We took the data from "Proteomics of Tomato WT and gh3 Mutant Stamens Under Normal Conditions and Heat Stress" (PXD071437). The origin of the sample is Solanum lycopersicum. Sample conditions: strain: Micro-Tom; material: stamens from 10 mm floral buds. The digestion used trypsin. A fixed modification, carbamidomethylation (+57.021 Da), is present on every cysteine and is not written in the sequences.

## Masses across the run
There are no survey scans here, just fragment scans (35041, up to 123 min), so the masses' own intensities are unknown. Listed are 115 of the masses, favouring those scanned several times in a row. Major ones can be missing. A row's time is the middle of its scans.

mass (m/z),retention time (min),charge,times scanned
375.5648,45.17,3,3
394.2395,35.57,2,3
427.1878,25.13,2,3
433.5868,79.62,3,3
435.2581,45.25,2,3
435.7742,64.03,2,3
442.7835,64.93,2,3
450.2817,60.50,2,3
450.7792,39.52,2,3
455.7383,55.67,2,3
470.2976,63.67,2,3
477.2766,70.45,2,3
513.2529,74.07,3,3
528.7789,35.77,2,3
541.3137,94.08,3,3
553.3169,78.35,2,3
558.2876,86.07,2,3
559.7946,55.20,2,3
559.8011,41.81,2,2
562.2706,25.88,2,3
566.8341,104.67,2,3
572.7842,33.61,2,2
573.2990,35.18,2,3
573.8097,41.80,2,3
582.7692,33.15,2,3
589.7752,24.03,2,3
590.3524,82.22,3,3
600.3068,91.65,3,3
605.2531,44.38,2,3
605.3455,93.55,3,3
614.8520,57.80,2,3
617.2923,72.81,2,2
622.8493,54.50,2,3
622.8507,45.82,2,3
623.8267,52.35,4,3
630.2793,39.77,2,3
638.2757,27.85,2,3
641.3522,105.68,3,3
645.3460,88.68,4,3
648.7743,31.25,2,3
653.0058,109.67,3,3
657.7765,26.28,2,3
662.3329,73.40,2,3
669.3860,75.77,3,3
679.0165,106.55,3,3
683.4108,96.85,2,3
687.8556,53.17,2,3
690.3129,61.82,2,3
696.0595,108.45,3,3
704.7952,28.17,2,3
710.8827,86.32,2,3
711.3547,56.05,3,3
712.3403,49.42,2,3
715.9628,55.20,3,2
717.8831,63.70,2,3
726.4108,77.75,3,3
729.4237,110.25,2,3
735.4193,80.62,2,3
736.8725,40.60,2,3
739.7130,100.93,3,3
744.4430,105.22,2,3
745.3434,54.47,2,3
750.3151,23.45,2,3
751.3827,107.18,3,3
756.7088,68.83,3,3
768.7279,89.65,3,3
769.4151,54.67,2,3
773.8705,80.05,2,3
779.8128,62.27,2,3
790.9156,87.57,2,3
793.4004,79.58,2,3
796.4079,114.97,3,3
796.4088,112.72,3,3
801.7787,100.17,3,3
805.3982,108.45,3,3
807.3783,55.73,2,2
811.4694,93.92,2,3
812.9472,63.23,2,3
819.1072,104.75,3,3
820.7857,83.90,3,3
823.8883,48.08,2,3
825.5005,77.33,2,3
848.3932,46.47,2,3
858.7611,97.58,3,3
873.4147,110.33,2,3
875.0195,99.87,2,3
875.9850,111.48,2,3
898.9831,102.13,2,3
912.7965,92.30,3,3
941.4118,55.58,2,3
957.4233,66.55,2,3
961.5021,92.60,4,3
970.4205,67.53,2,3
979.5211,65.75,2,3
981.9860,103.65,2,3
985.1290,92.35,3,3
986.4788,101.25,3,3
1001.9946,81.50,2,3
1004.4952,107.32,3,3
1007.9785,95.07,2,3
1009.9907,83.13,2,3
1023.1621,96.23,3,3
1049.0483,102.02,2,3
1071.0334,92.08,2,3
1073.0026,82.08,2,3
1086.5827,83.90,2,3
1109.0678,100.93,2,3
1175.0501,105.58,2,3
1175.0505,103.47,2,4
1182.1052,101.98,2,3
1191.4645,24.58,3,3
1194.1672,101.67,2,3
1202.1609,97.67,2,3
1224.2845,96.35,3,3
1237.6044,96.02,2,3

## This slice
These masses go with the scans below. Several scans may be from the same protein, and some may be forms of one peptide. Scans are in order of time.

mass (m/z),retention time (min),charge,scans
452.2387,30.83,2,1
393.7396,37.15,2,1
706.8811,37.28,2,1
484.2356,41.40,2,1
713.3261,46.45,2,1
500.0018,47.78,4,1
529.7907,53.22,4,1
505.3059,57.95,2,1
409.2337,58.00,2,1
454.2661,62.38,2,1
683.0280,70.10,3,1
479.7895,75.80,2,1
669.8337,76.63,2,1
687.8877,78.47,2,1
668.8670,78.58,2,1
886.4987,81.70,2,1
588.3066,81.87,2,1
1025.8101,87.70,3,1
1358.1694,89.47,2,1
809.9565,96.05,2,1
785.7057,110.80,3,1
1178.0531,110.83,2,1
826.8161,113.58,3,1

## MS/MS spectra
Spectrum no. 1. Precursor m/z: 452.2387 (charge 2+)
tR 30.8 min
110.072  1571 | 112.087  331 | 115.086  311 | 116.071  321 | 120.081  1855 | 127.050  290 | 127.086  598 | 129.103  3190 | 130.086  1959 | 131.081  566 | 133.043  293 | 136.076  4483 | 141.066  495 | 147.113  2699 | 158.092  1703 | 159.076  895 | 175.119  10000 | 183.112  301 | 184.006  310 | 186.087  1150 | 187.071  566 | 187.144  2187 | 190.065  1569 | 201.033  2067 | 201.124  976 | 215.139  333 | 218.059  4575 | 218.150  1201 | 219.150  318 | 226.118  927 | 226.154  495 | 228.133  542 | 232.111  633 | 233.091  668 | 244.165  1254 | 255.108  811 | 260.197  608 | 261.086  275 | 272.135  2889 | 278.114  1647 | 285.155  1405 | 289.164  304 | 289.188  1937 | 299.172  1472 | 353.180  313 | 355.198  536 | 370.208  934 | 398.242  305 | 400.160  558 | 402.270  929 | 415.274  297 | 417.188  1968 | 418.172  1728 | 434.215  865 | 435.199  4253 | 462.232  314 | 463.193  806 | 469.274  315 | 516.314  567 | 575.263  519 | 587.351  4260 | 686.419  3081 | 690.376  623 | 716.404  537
Best candidate: GCVANIAAK, 99%
Peak labels: b2 (218.059); y6 (587.351); y1-H2O (129.103); y7 (686.419); y1 (147.113); y1-NH3 (130.086); y3 (289.188); a2 (190.065); ANI internal (299.172); VAN internal (285.155); y2 (218.150); y2-NH3 (201.124); ANIA internal (370.208); y4 (402.270); y5 (516.314); VANI internal (398.242); immonium C(cam) (133.043)

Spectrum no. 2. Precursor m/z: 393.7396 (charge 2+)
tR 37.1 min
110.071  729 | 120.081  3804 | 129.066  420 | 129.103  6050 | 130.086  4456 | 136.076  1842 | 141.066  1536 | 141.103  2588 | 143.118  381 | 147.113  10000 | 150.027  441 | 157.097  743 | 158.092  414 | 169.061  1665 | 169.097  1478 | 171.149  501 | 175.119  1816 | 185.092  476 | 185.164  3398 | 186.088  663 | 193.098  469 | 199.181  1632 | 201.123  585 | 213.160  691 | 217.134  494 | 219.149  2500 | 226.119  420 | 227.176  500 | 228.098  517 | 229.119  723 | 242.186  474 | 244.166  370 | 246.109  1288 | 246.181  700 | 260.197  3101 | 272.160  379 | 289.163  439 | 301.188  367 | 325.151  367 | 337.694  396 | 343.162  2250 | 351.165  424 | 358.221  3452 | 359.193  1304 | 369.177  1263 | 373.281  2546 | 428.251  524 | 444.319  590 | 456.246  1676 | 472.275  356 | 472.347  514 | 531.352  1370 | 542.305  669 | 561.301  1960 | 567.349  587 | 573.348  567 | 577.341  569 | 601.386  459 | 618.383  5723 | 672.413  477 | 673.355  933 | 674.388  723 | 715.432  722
Best candidate: APSSALLK, 99%
Peak labels: y1 (147.113); y1-H2O (129.103); y6 (618.383); y1-NH3 (130.086); y7^2+ (358.221); y2 (260.197); a2 (141.103); y3 (373.281); b4 (343.162); PSSAL internal (456.246); LL-CO internal (199.181); b2 (169.097); y5 (531.352); SSAL internal (359.193); SSA internal (246.109); PS-CO internal (157.097); y7 (715.432); y4 (444.319); SSA-H2O internal (228.098); LL internal (227.176); PS internal (185.092); y2-H2O (242.186); SAL internal (272.160); b4-H2O (325.151)

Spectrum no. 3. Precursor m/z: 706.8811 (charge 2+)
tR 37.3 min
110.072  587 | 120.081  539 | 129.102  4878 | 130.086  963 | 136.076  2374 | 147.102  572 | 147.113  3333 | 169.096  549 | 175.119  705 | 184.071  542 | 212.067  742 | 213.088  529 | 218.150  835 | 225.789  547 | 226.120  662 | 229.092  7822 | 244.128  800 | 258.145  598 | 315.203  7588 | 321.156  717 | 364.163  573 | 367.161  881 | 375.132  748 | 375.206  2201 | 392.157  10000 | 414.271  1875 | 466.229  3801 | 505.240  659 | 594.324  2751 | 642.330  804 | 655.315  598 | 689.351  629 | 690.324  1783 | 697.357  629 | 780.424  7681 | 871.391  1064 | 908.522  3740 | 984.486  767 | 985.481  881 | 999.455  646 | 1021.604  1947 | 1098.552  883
Best candidate: no reliable match

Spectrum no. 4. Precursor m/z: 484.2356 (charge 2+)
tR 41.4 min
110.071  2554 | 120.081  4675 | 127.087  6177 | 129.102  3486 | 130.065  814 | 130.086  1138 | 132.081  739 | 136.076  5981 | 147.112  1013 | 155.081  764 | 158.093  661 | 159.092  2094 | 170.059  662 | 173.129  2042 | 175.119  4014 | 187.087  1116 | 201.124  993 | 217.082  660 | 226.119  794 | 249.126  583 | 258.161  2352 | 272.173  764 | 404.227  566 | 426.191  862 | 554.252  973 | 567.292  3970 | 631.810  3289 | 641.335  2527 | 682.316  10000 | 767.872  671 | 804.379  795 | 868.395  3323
Best candidate: VWDYQTR, 99%
Peak labels: y5 (682.316); immonium Y (136.076); y1 (175.119); y4 (567.292); y6 (868.395); a2 (258.161); immonium W (159.092); y6-NH3^2+ (426.191); y1-NH3 (158.093); y3 (404.227)

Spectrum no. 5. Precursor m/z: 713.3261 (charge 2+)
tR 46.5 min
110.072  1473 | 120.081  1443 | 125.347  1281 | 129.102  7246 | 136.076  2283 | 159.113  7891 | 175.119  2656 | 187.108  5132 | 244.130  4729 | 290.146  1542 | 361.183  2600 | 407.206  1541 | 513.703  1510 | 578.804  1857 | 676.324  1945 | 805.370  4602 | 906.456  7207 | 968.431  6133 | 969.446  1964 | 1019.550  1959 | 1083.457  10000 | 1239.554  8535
Best candidate: SVGVDYEVTDGER, 99%
Peak labels: y9 (1083.457); y11 (1239.554); a2 (159.113); y8 (968.431); b2 (187.108); b3 (244.130); y7 (805.370); y1 (175.119); y3 (361.183); immonium Y (136.076); y6 (676.324)

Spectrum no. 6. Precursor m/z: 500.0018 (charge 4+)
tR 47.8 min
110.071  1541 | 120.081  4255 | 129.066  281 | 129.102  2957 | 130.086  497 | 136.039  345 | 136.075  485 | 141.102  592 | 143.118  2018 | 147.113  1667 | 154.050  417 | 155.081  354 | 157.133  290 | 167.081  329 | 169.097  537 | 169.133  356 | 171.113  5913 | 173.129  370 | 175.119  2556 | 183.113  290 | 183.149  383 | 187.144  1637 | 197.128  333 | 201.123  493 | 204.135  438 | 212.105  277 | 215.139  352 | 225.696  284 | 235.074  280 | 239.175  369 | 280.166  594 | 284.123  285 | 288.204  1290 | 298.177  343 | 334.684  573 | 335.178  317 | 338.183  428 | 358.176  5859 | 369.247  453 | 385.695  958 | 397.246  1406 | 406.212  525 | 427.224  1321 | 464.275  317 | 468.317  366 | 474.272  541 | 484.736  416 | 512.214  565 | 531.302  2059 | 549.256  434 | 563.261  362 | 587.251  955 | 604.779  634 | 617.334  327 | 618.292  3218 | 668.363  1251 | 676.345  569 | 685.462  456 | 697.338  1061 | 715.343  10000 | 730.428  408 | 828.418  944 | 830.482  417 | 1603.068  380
Best candidate: VPSIVFEQEDGQHGGNKR, 99%
Peak labels: immonium F (120.081); y1 (175.119); y5 (531.302); immonium H (110.071); b4 (397.246); y8^2+ (427.224); y6 (668.363); y11-NH3^2+ (604.779); PSI-H2O internal (280.166); y6^2+ (334.684); y4 (474.272); a4 (369.247); y10^2+ (549.256); y9^2+ (484.736); a2 (169.133); PSI internal (298.177); b2 (197.128)

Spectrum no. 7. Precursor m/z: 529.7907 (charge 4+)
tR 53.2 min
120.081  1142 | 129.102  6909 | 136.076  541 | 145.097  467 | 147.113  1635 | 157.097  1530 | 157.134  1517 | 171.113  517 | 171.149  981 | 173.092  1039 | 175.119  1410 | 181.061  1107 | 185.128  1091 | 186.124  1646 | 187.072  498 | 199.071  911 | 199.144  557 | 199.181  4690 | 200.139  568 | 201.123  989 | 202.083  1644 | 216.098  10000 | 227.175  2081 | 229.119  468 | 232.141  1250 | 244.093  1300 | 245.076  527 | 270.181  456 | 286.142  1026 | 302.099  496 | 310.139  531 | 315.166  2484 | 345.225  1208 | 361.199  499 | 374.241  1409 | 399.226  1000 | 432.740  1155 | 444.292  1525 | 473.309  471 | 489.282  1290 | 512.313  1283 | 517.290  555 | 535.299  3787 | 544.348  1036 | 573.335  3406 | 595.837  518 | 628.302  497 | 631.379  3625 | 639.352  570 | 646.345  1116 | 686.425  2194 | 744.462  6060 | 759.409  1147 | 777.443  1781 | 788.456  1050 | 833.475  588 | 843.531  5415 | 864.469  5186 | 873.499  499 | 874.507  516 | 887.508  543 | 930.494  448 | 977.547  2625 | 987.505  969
Best candidate: IIGVEPTESNVLSGGKPGPHK, 90%
Peak labels: y1-H2O (129.102); y9 (864.469); a2 (199.181); y5 (535.299); y10 (977.547); LSGG internal (315.166); b2 (227.175); y8 (777.443); SGG internal (202.083); y1 (147.113); y10^2+ (489.282); b5 (512.313); y9^2+ (432.740); GVE internal (286.142); IGVE internal (399.226); y13^2+ (639.352); y12^2+ (595.837); IGV internal (270.181)

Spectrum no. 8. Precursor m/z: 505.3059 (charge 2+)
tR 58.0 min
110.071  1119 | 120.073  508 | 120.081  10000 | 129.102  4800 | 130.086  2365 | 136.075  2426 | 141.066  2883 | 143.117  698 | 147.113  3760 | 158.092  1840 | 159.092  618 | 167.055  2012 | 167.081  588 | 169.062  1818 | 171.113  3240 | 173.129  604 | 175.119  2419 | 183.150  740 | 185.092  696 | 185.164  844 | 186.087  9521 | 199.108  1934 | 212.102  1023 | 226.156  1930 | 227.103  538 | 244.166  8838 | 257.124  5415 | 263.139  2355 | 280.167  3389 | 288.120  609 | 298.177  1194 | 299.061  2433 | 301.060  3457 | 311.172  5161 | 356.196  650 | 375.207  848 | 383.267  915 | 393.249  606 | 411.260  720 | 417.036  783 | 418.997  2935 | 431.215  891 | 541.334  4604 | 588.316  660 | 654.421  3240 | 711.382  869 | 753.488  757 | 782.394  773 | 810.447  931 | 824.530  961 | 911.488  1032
Best candidate: ANAVLPSIPK, 99%
Peak labels: b2 (186.087); y2 (244.166); b3 (257.124); y1-H2O (129.102); y5 (541.334); y1 (147.113); LPS-H2O internal (280.167); y6 (654.421); y1-NH3 (130.086); y2-H2O (226.156); a2 (158.092); b2-NH3 (169.062); LPS internal (298.177); y8 (824.530); y7 (753.488); LPSI internal (411.260); b4 (356.196)

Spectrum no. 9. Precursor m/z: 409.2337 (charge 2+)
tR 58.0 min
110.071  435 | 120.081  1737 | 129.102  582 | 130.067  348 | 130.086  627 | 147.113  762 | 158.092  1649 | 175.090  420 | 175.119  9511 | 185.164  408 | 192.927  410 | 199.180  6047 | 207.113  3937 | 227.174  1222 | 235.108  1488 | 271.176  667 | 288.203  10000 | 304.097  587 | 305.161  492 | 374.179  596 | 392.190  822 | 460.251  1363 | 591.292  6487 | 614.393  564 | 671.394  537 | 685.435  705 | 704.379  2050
Best candidate: LLMGDLR, 99%
Peak labels: y2 (288.203); y1 (175.119); y5 (591.292); a2 (199.180); y6 (704.379); y1-NH3 (158.092); y4 (460.251); b2 (227.174); y2-NH3 (271.176); MGD internal (304.097)

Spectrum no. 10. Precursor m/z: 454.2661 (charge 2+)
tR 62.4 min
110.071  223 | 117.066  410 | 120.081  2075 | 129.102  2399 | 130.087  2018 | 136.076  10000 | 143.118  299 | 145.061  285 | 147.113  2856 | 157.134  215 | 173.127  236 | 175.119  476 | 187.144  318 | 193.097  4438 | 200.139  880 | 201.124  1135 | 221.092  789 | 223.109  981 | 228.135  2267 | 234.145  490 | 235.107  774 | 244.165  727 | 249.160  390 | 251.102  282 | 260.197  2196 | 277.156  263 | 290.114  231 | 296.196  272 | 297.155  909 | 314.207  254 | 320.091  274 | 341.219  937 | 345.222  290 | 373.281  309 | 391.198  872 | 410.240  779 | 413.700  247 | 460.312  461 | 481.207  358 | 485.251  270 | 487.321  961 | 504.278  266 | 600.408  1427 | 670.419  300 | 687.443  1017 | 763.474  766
Best candidate: GSYLNIIK, 95%
Peak labels: immonium Y (136.076); y1 (147.113); y1-H2O (129.102); LN internal (228.135); y2 (260.197); y1-NH3 (130.087); y5 (600.408); SY-CO internal (223.109); y4 (487.321); LNI internal (341.219); LN-CO internal (200.139); YLN internal (391.198); y6 (763.474); y4^2+ (244.165); a2 (117.066); YL-CO internal (249.160); y3 (373.281); b2 (145.061); SY internal (251.102); YLNI internal (504.278); YL internal (277.156); b3-H2O (290.114)

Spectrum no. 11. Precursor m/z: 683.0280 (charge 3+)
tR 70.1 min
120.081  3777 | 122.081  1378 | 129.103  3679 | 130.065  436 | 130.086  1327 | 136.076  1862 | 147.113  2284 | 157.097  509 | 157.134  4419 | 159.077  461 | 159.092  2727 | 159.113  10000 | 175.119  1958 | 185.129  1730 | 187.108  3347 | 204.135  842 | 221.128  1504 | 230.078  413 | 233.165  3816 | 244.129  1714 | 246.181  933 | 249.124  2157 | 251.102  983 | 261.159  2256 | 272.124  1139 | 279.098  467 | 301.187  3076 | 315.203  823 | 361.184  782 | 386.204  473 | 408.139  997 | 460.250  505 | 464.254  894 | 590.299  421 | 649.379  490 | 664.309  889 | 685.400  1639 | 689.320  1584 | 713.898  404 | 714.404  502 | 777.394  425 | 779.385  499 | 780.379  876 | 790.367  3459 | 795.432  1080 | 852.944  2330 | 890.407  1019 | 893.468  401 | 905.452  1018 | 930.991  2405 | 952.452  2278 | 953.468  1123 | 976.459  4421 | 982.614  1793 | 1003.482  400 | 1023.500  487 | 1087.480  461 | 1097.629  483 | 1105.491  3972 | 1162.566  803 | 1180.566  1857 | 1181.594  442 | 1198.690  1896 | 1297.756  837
Relative to scan 5, this peptide measures about 621.42 Da heavier. Recurring here: that scan's b2 and b3. Moved by the same mass: that scan's y3 to 982.614 (y9 here), y6 to 1297.756 (y12 here).
Best candidate: SVGVDYEVTDGERLPLAVK, 99%
Peak labels: y3^2+ (159.113); y1-H2O (129.103); b2 (187.108); y17^2+ (930.991); y15^2+ (852.944); y1 (147.113); y11 (1198.690); immonium Y (136.076); y9 (982.614); b3 (244.129); y1-NH3 (130.086); GVD internal (272.124); y14^2+ (795.432); DYE internal (408.139); y2 (246.181); y12 (1297.756); y13^2+ isotope (714.404); y12^2+ (649.379); y10 (1097.629); y13^2+ (713.898); y16-H2O^2+ (893.468)

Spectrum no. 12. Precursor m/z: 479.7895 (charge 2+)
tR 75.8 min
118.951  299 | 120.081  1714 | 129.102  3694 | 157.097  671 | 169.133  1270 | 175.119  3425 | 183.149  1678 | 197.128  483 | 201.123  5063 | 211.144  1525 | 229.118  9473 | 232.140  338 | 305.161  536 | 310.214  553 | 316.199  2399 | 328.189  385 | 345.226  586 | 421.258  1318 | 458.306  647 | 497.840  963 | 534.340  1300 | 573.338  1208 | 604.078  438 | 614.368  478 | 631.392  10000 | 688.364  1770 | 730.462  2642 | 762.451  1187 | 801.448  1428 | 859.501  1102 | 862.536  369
Best candidate: VEVPLVFR, 99%
Peak labels: y5 (631.392); b2 (229.118); a2 (201.123); y1 (175.119); y6 (730.462); y5^2+ (316.199); immonium F (120.081); PL-CO internal (183.149); PL internal (211.144); y3 (421.258); y4 (534.340); VP-CO internal (169.133); y7 (859.501); VPL internal (310.214); y2-NH3 (305.161); VP internal (197.128); y5-NH3 (614.368); b3 (328.189)

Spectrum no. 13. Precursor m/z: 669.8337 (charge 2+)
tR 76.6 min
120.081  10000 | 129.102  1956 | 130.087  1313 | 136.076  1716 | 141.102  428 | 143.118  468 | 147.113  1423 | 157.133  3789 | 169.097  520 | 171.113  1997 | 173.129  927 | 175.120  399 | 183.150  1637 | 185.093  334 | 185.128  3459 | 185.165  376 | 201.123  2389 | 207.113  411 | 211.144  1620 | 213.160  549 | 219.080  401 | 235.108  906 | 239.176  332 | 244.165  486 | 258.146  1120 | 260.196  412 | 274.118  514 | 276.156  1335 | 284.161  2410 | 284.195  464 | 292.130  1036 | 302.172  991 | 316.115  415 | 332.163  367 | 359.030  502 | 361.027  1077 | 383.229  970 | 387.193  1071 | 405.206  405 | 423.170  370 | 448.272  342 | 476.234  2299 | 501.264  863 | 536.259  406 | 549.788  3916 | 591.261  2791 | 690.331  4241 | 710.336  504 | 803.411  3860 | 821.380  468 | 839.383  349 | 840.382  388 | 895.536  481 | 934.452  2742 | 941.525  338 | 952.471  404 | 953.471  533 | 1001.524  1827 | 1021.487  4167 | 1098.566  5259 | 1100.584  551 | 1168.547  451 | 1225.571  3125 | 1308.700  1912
Best candidate: IGFSMIVDAEEK, 99%
Peak labels: immonium F (120.081); y6 (690.331); y9 (1021.487); y7 (803.411); y11 (1225.571); y5 (591.261); b9 (934.452); y4 (476.234); b2 (171.113); y1-H2O (129.102); y1 (147.113); y2 (276.156); y1-NH3 (130.087); y2-H2O (258.146); y3-H2O (387.193); GFS internal (292.130); FS internal (235.108); IV internal (213.160); GFS-H2O internal (274.118); a2 (143.118); y10 (1168.547); DAE internal (316.115); FS-CO internal (207.113); b5 (536.259); b4 (405.206); SM internal (219.080); IV-CO internal (185.165); GFSM internal (423.170); SMI internal (332.163)

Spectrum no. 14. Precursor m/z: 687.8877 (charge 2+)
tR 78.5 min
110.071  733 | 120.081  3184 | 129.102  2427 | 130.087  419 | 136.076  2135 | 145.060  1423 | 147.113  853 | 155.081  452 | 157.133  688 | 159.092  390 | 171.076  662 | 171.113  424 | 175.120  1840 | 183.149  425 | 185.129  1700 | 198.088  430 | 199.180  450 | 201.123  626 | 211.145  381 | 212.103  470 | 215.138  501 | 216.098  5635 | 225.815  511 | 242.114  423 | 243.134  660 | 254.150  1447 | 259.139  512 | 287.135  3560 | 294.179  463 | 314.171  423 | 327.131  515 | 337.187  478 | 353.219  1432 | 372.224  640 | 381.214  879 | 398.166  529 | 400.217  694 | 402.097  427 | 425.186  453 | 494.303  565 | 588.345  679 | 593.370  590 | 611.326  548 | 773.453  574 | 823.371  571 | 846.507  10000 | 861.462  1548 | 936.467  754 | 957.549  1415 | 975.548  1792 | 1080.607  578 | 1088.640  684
Best candidate: SGAALEPGVVLSFK, 99%
Peak labels: y8 (846.507); b3 (216.098); b4 (287.135); immonium F (120.081); y1-H2O (129.102); y9 (975.548); AL internal (185.129); PGV internal (254.150); PGVV internal (353.219); b2 (145.060); y9-H2O (957.549); y3 (381.214); y1 (147.113); b5 (400.217); AL-CO internal (157.133); y10 (1088.640); LE internal (243.134); a5 (372.224); LS internal (201.123); y5 (593.370); y4 (494.303); a4 (259.139); LE-CO internal (215.138); y2 (294.179); PG internal (155.081); b3-H2O (198.088); ALE internal (314.171); y1-NH3 (130.087)

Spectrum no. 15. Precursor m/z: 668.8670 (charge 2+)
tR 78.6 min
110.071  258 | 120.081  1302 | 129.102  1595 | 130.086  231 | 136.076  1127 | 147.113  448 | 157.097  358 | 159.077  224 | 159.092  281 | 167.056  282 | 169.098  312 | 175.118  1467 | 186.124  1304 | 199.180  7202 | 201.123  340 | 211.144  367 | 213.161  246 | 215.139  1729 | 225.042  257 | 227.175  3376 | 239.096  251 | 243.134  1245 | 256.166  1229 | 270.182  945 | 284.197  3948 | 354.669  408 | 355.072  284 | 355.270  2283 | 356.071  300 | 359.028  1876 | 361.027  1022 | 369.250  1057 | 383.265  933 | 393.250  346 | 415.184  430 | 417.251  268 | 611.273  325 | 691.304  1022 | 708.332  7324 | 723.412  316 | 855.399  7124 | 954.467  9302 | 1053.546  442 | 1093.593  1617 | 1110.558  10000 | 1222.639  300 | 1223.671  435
Best candidate: LIGVVFPSYGER, 99%
Peak labels: y10 (1110.558); y8 (954.467); y6 (708.332); a2 (199.180); y7 (855.399); b3 (284.197); b2 (227.175); a4 (355.270); GV-CO internal (129.102); y1 (175.118); immonium F (120.081); GVV internal (256.166); immonium Y (136.076); IGVV internal (369.250); y6-NH3 (691.304); IGV internal (270.182); b4 (383.265); y6^2+ (354.669); GV internal (157.097); y5 (611.273)

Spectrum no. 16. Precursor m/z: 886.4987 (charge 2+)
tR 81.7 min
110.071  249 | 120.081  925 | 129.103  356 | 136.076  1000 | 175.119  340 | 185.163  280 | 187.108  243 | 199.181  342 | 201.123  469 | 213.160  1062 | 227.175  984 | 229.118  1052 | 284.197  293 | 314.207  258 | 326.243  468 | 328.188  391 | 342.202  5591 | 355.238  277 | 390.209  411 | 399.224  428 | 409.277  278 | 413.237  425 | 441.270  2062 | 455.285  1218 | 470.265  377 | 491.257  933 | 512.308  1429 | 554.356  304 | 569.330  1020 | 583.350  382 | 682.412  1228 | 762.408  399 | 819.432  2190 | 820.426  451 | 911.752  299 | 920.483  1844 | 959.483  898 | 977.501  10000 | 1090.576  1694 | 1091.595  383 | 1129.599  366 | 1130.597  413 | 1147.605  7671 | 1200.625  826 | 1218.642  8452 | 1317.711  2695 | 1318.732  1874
Best candidate: IDILVAGIGTGGTITGTGR, 99%
Peak labels: y11 (977.501); y14 (1218.642); y13 (1147.605); b3 (342.202); y15 (1317.711); y9 (819.432); DILV internal (441.270); y10 (920.483); y12 (1090.576); b7 (682.412); b4 (455.285); LV internal (213.160); b2 (229.118); IL internal (227.175); y5 (491.257); y11-H2O (959.483); y14-H2O (1200.625); a2 (201.123); ILV internal (326.243); y13-H2O isotope (1130.597); y4 (390.209); y8 (762.408); y13-H2O (1129.599); IL-CO internal (199.181); y1 (175.119); b5 (554.356); LVA internal (284.197); LV-CO internal (185.163); a3 (314.207)

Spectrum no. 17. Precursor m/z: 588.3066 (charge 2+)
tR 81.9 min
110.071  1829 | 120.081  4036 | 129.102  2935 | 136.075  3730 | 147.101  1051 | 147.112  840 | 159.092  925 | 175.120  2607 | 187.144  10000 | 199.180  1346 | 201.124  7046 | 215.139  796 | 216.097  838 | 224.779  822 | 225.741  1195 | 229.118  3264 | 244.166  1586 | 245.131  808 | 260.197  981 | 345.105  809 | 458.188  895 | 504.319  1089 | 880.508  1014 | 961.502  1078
Best candidate: no peptide assigned

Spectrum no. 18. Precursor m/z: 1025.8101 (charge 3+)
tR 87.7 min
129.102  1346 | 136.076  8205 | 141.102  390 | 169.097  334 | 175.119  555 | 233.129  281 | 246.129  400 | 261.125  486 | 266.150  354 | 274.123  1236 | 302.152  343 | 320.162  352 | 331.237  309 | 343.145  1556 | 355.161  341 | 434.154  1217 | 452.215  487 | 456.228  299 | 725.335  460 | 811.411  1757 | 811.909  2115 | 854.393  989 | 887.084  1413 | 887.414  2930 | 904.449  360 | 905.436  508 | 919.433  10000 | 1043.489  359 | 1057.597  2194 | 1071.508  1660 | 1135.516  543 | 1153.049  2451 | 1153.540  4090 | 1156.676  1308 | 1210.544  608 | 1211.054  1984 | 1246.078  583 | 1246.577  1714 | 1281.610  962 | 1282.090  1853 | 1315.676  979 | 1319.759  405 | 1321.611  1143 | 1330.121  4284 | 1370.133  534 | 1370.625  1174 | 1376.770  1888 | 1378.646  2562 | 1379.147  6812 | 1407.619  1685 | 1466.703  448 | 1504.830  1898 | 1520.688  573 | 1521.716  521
Best candidate: GVYPPAADYGNYADRPTSNLVEAFSNMR, 90%
Peak labels: y25^3+ (919.433); immonium Y (136.076); y25^2+ isotope (1379.147); y24^2+ (1330.121); y25^2+ (1378.646); y20^2+ (1153.049); y14^2+ isotope (811.909); y14^2+ (811.411); y19^2+ (1071.508); a2 (129.102); y25-NH3^2+ isotope (1370.625); b13-H2O (1321.611); y7 (854.393); y23^2+ (1281.610); y21^2+ (1210.544); y22^2+ (1246.078); y1 (175.119); y25-NH3^2+ (1370.133); PPAAD internal (452.215); y6 (725.335); y16^2+ (904.449); PPA internal (266.150); b3 (320.162); b3-H2O (302.152); PAAD internal (355.161)
Looks chimeric with: ICCIGAGYVGGPTMAVIALK (2+), giving b2 (274.123); y3 (331.237); b3 (434.154); y12 (1156.676); y14 (1376.770); y16 (1504.830)

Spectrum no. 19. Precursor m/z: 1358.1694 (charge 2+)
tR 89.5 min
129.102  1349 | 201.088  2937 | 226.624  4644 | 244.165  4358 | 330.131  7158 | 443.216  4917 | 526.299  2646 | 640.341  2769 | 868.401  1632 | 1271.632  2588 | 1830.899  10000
Best candidate: AEEILNNTPDAYILQQFDNPANPK, 90%
Peak labels: y16 (1830.899); b3 (330.131); b4 (443.216); y2 (244.165); b2 (201.088); y6 (640.341); y5 (526.299); y11 (1271.632); b8-NH3 (868.401); y1-H2O (129.102)

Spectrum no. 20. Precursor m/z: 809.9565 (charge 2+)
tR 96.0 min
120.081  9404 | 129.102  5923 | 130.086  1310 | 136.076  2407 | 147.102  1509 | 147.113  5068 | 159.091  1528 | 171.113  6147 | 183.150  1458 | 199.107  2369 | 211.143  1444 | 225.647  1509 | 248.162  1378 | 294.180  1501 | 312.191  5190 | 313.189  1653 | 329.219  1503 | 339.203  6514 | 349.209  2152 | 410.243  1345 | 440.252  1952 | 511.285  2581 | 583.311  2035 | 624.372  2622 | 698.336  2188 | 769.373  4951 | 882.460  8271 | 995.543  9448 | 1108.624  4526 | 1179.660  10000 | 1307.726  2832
Best candidate: TPLQAIILADSFTTK, 99%
Peak labels: y11 (1179.660); y9 (995.543); immonium F (120.081); y8 (882.460); PLQ internal (339.203); a2 (171.113); y1-H2O (129.102); b3 (312.191); y1 (147.113); y7 (769.373); y10 (1108.624); y12 (1307.726); b6 (624.372); b5 (511.285); b2 (199.107); y6 (698.336); y3 (349.209); y5 (583.311); b4 (440.252); LQA internal (313.189); b3-H2O (294.180); PL-CO internal (183.150); PL internal (211.143); y2 (248.162); PLQA internal (410.243); y1-NH3 (130.086)

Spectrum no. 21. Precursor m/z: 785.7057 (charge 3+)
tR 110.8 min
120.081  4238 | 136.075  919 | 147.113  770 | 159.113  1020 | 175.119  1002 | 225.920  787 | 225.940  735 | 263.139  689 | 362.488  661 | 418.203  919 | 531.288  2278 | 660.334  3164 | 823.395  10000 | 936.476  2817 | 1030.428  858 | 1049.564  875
Best candidate: SVDEQGVEDAFELLYEINER, 90%
Peak labels: y6 (823.395); immonium F (120.081); y5 (660.334); y7 (936.476); y4 (531.288); a2 (159.113); y1 (175.119); immonium Y (136.075); y3 (418.203); y8 (1049.564); b10 (1030.428)

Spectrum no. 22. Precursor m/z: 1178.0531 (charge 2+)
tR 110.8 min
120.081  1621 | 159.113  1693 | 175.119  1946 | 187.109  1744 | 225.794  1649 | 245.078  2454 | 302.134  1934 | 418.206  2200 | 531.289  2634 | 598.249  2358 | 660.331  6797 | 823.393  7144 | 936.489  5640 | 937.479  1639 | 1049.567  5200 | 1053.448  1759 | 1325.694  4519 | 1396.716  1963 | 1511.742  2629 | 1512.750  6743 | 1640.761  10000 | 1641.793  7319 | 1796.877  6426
Same neutral mass as scan 21, in a different charge state and at about the same time. The peaks in common include scan 21's y1, y3, y4, y5, y6, y7 and y8.
Best candidate: SVDEQGVEDAFELLYEINER, 99%
Peak labels: y13 (1640.761); y6 (823.393); y5 (660.331); y15 (1796.877); y7 (936.489); y8 (1049.567); y10 (1325.694); y4 (531.289); y12 (1511.742); DE internal (245.078); b6-H2O (598.249); y3 (418.206); y11 (1396.716); y1 (175.119); b3 (302.134); b2 (187.109); a2 (159.113); immonium F (120.081)

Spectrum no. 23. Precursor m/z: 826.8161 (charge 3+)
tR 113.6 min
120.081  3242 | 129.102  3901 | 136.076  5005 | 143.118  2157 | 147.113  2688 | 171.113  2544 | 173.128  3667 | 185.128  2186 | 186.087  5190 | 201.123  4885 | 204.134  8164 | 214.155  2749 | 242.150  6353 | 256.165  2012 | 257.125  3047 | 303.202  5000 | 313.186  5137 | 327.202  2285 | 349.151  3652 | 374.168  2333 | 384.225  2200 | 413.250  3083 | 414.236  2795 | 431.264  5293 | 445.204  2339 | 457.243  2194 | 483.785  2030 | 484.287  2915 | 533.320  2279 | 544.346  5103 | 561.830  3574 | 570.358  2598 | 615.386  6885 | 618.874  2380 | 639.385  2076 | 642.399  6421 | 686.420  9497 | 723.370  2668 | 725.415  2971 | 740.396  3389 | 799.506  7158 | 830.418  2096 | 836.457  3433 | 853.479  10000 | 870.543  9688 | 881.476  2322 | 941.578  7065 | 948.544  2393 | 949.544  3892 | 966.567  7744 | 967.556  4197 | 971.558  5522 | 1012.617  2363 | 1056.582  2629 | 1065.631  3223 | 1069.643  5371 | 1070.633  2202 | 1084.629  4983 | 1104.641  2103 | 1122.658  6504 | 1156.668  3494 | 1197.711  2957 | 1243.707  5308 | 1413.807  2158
Best candidate: QLALQEGLLVGISSGAAALAAIQVGK, 99%
Peak labels: b8 (853.479); y9 (870.543); y7 (686.420); y2 (204.134); b9 (966.567); y8 (799.506); y10 (941.578); y6 (615.386); b11 (1122.658); b2 (242.150); y12 (1069.643); y14 (1243.707); y4 (431.264); b3 (313.186); y5 (544.346); y3 (303.202); IS internal (201.123); y1-H2O (129.102); b9-NH3 (949.544); IS-CO internal (173.128); y13 (1156.668); b8-NH3 (836.457); b7 (740.396); b10 (1065.631); y4-H2O (413.250); y4-NH3 (414.236); a2 (214.155); y1 (147.113); b7-NH3 (723.370); GL internal (171.113); b9-H2O (948.544); y11 (1012.617); AAAL internal (327.202); AAIQ internal (384.225); LA internal (185.128); y16 (1413.807); GL-CO internal (143.118); b11-H2O (1104.641); AAL internal (256.165)

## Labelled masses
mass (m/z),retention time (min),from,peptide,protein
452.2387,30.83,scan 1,GCVANIAAK,Cysteine synthase (A0A3Q7HLK8)
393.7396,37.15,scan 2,APSSALLK,Uncharacterized protein (A0A3Q7IT22)
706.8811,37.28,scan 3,unassigned,-
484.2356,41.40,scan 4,VWDYQTR,Coatomer subunit beta' (A0A3Q7GZL9)
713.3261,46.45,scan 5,SVGVDYEVTDGER,Coatomer subunit beta' (A0A3Q7GZL9)
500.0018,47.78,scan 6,VPSIVFEQEDGQHGGNKR,Uncharacterized protein (A0A3Q7IT22)
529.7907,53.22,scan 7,IIGVEPTESNVLSGGKPGPHK,Cysteine synthase (A0A3Q7HLK8)
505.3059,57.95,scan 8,ANAVLPSIPK,Coatomer subunit beta' (A0A3Q7GZL9)
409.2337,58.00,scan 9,LLMGDLR,Uncharacterized protein (A0A3Q7IT22)
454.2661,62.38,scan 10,GSYLNIIK,Uncharacterized protein (A0A3Q7IT22)
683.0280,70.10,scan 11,SVGVDYEVTDGERLPLAVK,Coatomer subunit beta' (A0A3Q7GZL9)
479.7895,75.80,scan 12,VEVPLVFR,Uncharacterized protein (A0A3Q7IT22)
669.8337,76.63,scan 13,IGFSMIVDAEEK,Cysteine synthase (A0A3Q7HLK8)
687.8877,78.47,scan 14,SGAALEPGVVLSFK,Translation initiation factor eIF2B subunit epsilon (A0A3Q7EMT5)
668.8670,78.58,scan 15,LIGVVFPSYGER,Cysteine synthase (A0A3Q7HLK8)
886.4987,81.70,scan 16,IDILVAGIGTGGTITGTGR,Cysteine synthase (A0A3Q7HLK8)
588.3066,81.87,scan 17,unassigned,-
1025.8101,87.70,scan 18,GVYPPAADYGNYADRPTSNLVEAFSNMR,Coatomer subunit beta' (A0A3Q7GZL9)
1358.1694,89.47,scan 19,AEEILNNTPDAYILQQFDNPANPK,Cysteine synthase (A0A3Q7HLK8)
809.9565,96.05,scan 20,TPLQAIILADSFTTK,Translation initiation factor eIF2B subunit epsilon (A0A3Q7EMT5)
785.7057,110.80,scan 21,SVDEQGVEDAFELLYEINER,Coatomer subunit beta' (A0A3Q7GZL9)
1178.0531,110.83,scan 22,SVDEQGVEDAFELLYEINER,Coatomer subunit beta' (A0A3Q7GZL9)
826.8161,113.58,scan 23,QLALQEGLLVGISSGAAALAAIQVGK,Cysteine synthase (A0A3Q7HLK8)

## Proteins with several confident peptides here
- Scans 1, 7, 13, 15, 16, 19 and 23: 7 peptides of Cysteine synthase (LOC101254617, A0A3Q7HLK8). These scans cover residues 91-99, 113-124, 196-219, 237-255, 266-286, 321-346 and 354-365 of its 386 residues.
- Scans 2, 6, 9, 10 and 12: 5 peptides of Uncharacterized protein (LOC101243850, A0A3Q7IT22). These scans cover residues 70-87, 154-169, 180-187 and 216-222 of its 252 residues.
- Scans 4, 5, 8, 11, 18, 21 and 22: 6 peptides of Coatomer subunit beta' (A0A3Q7GZL9). These scans cover residues 213-219, 329-347, 505-524, 607-616 and 817-844 of its 916 residues.
- Scans 14 and 20: 2 peptides of Translation initiation factor eIF2B subunit epsilon (LOC101251037, A0A3Q7EMT5). These scans cover residues 24-38 and 404-417 of its 732 residues.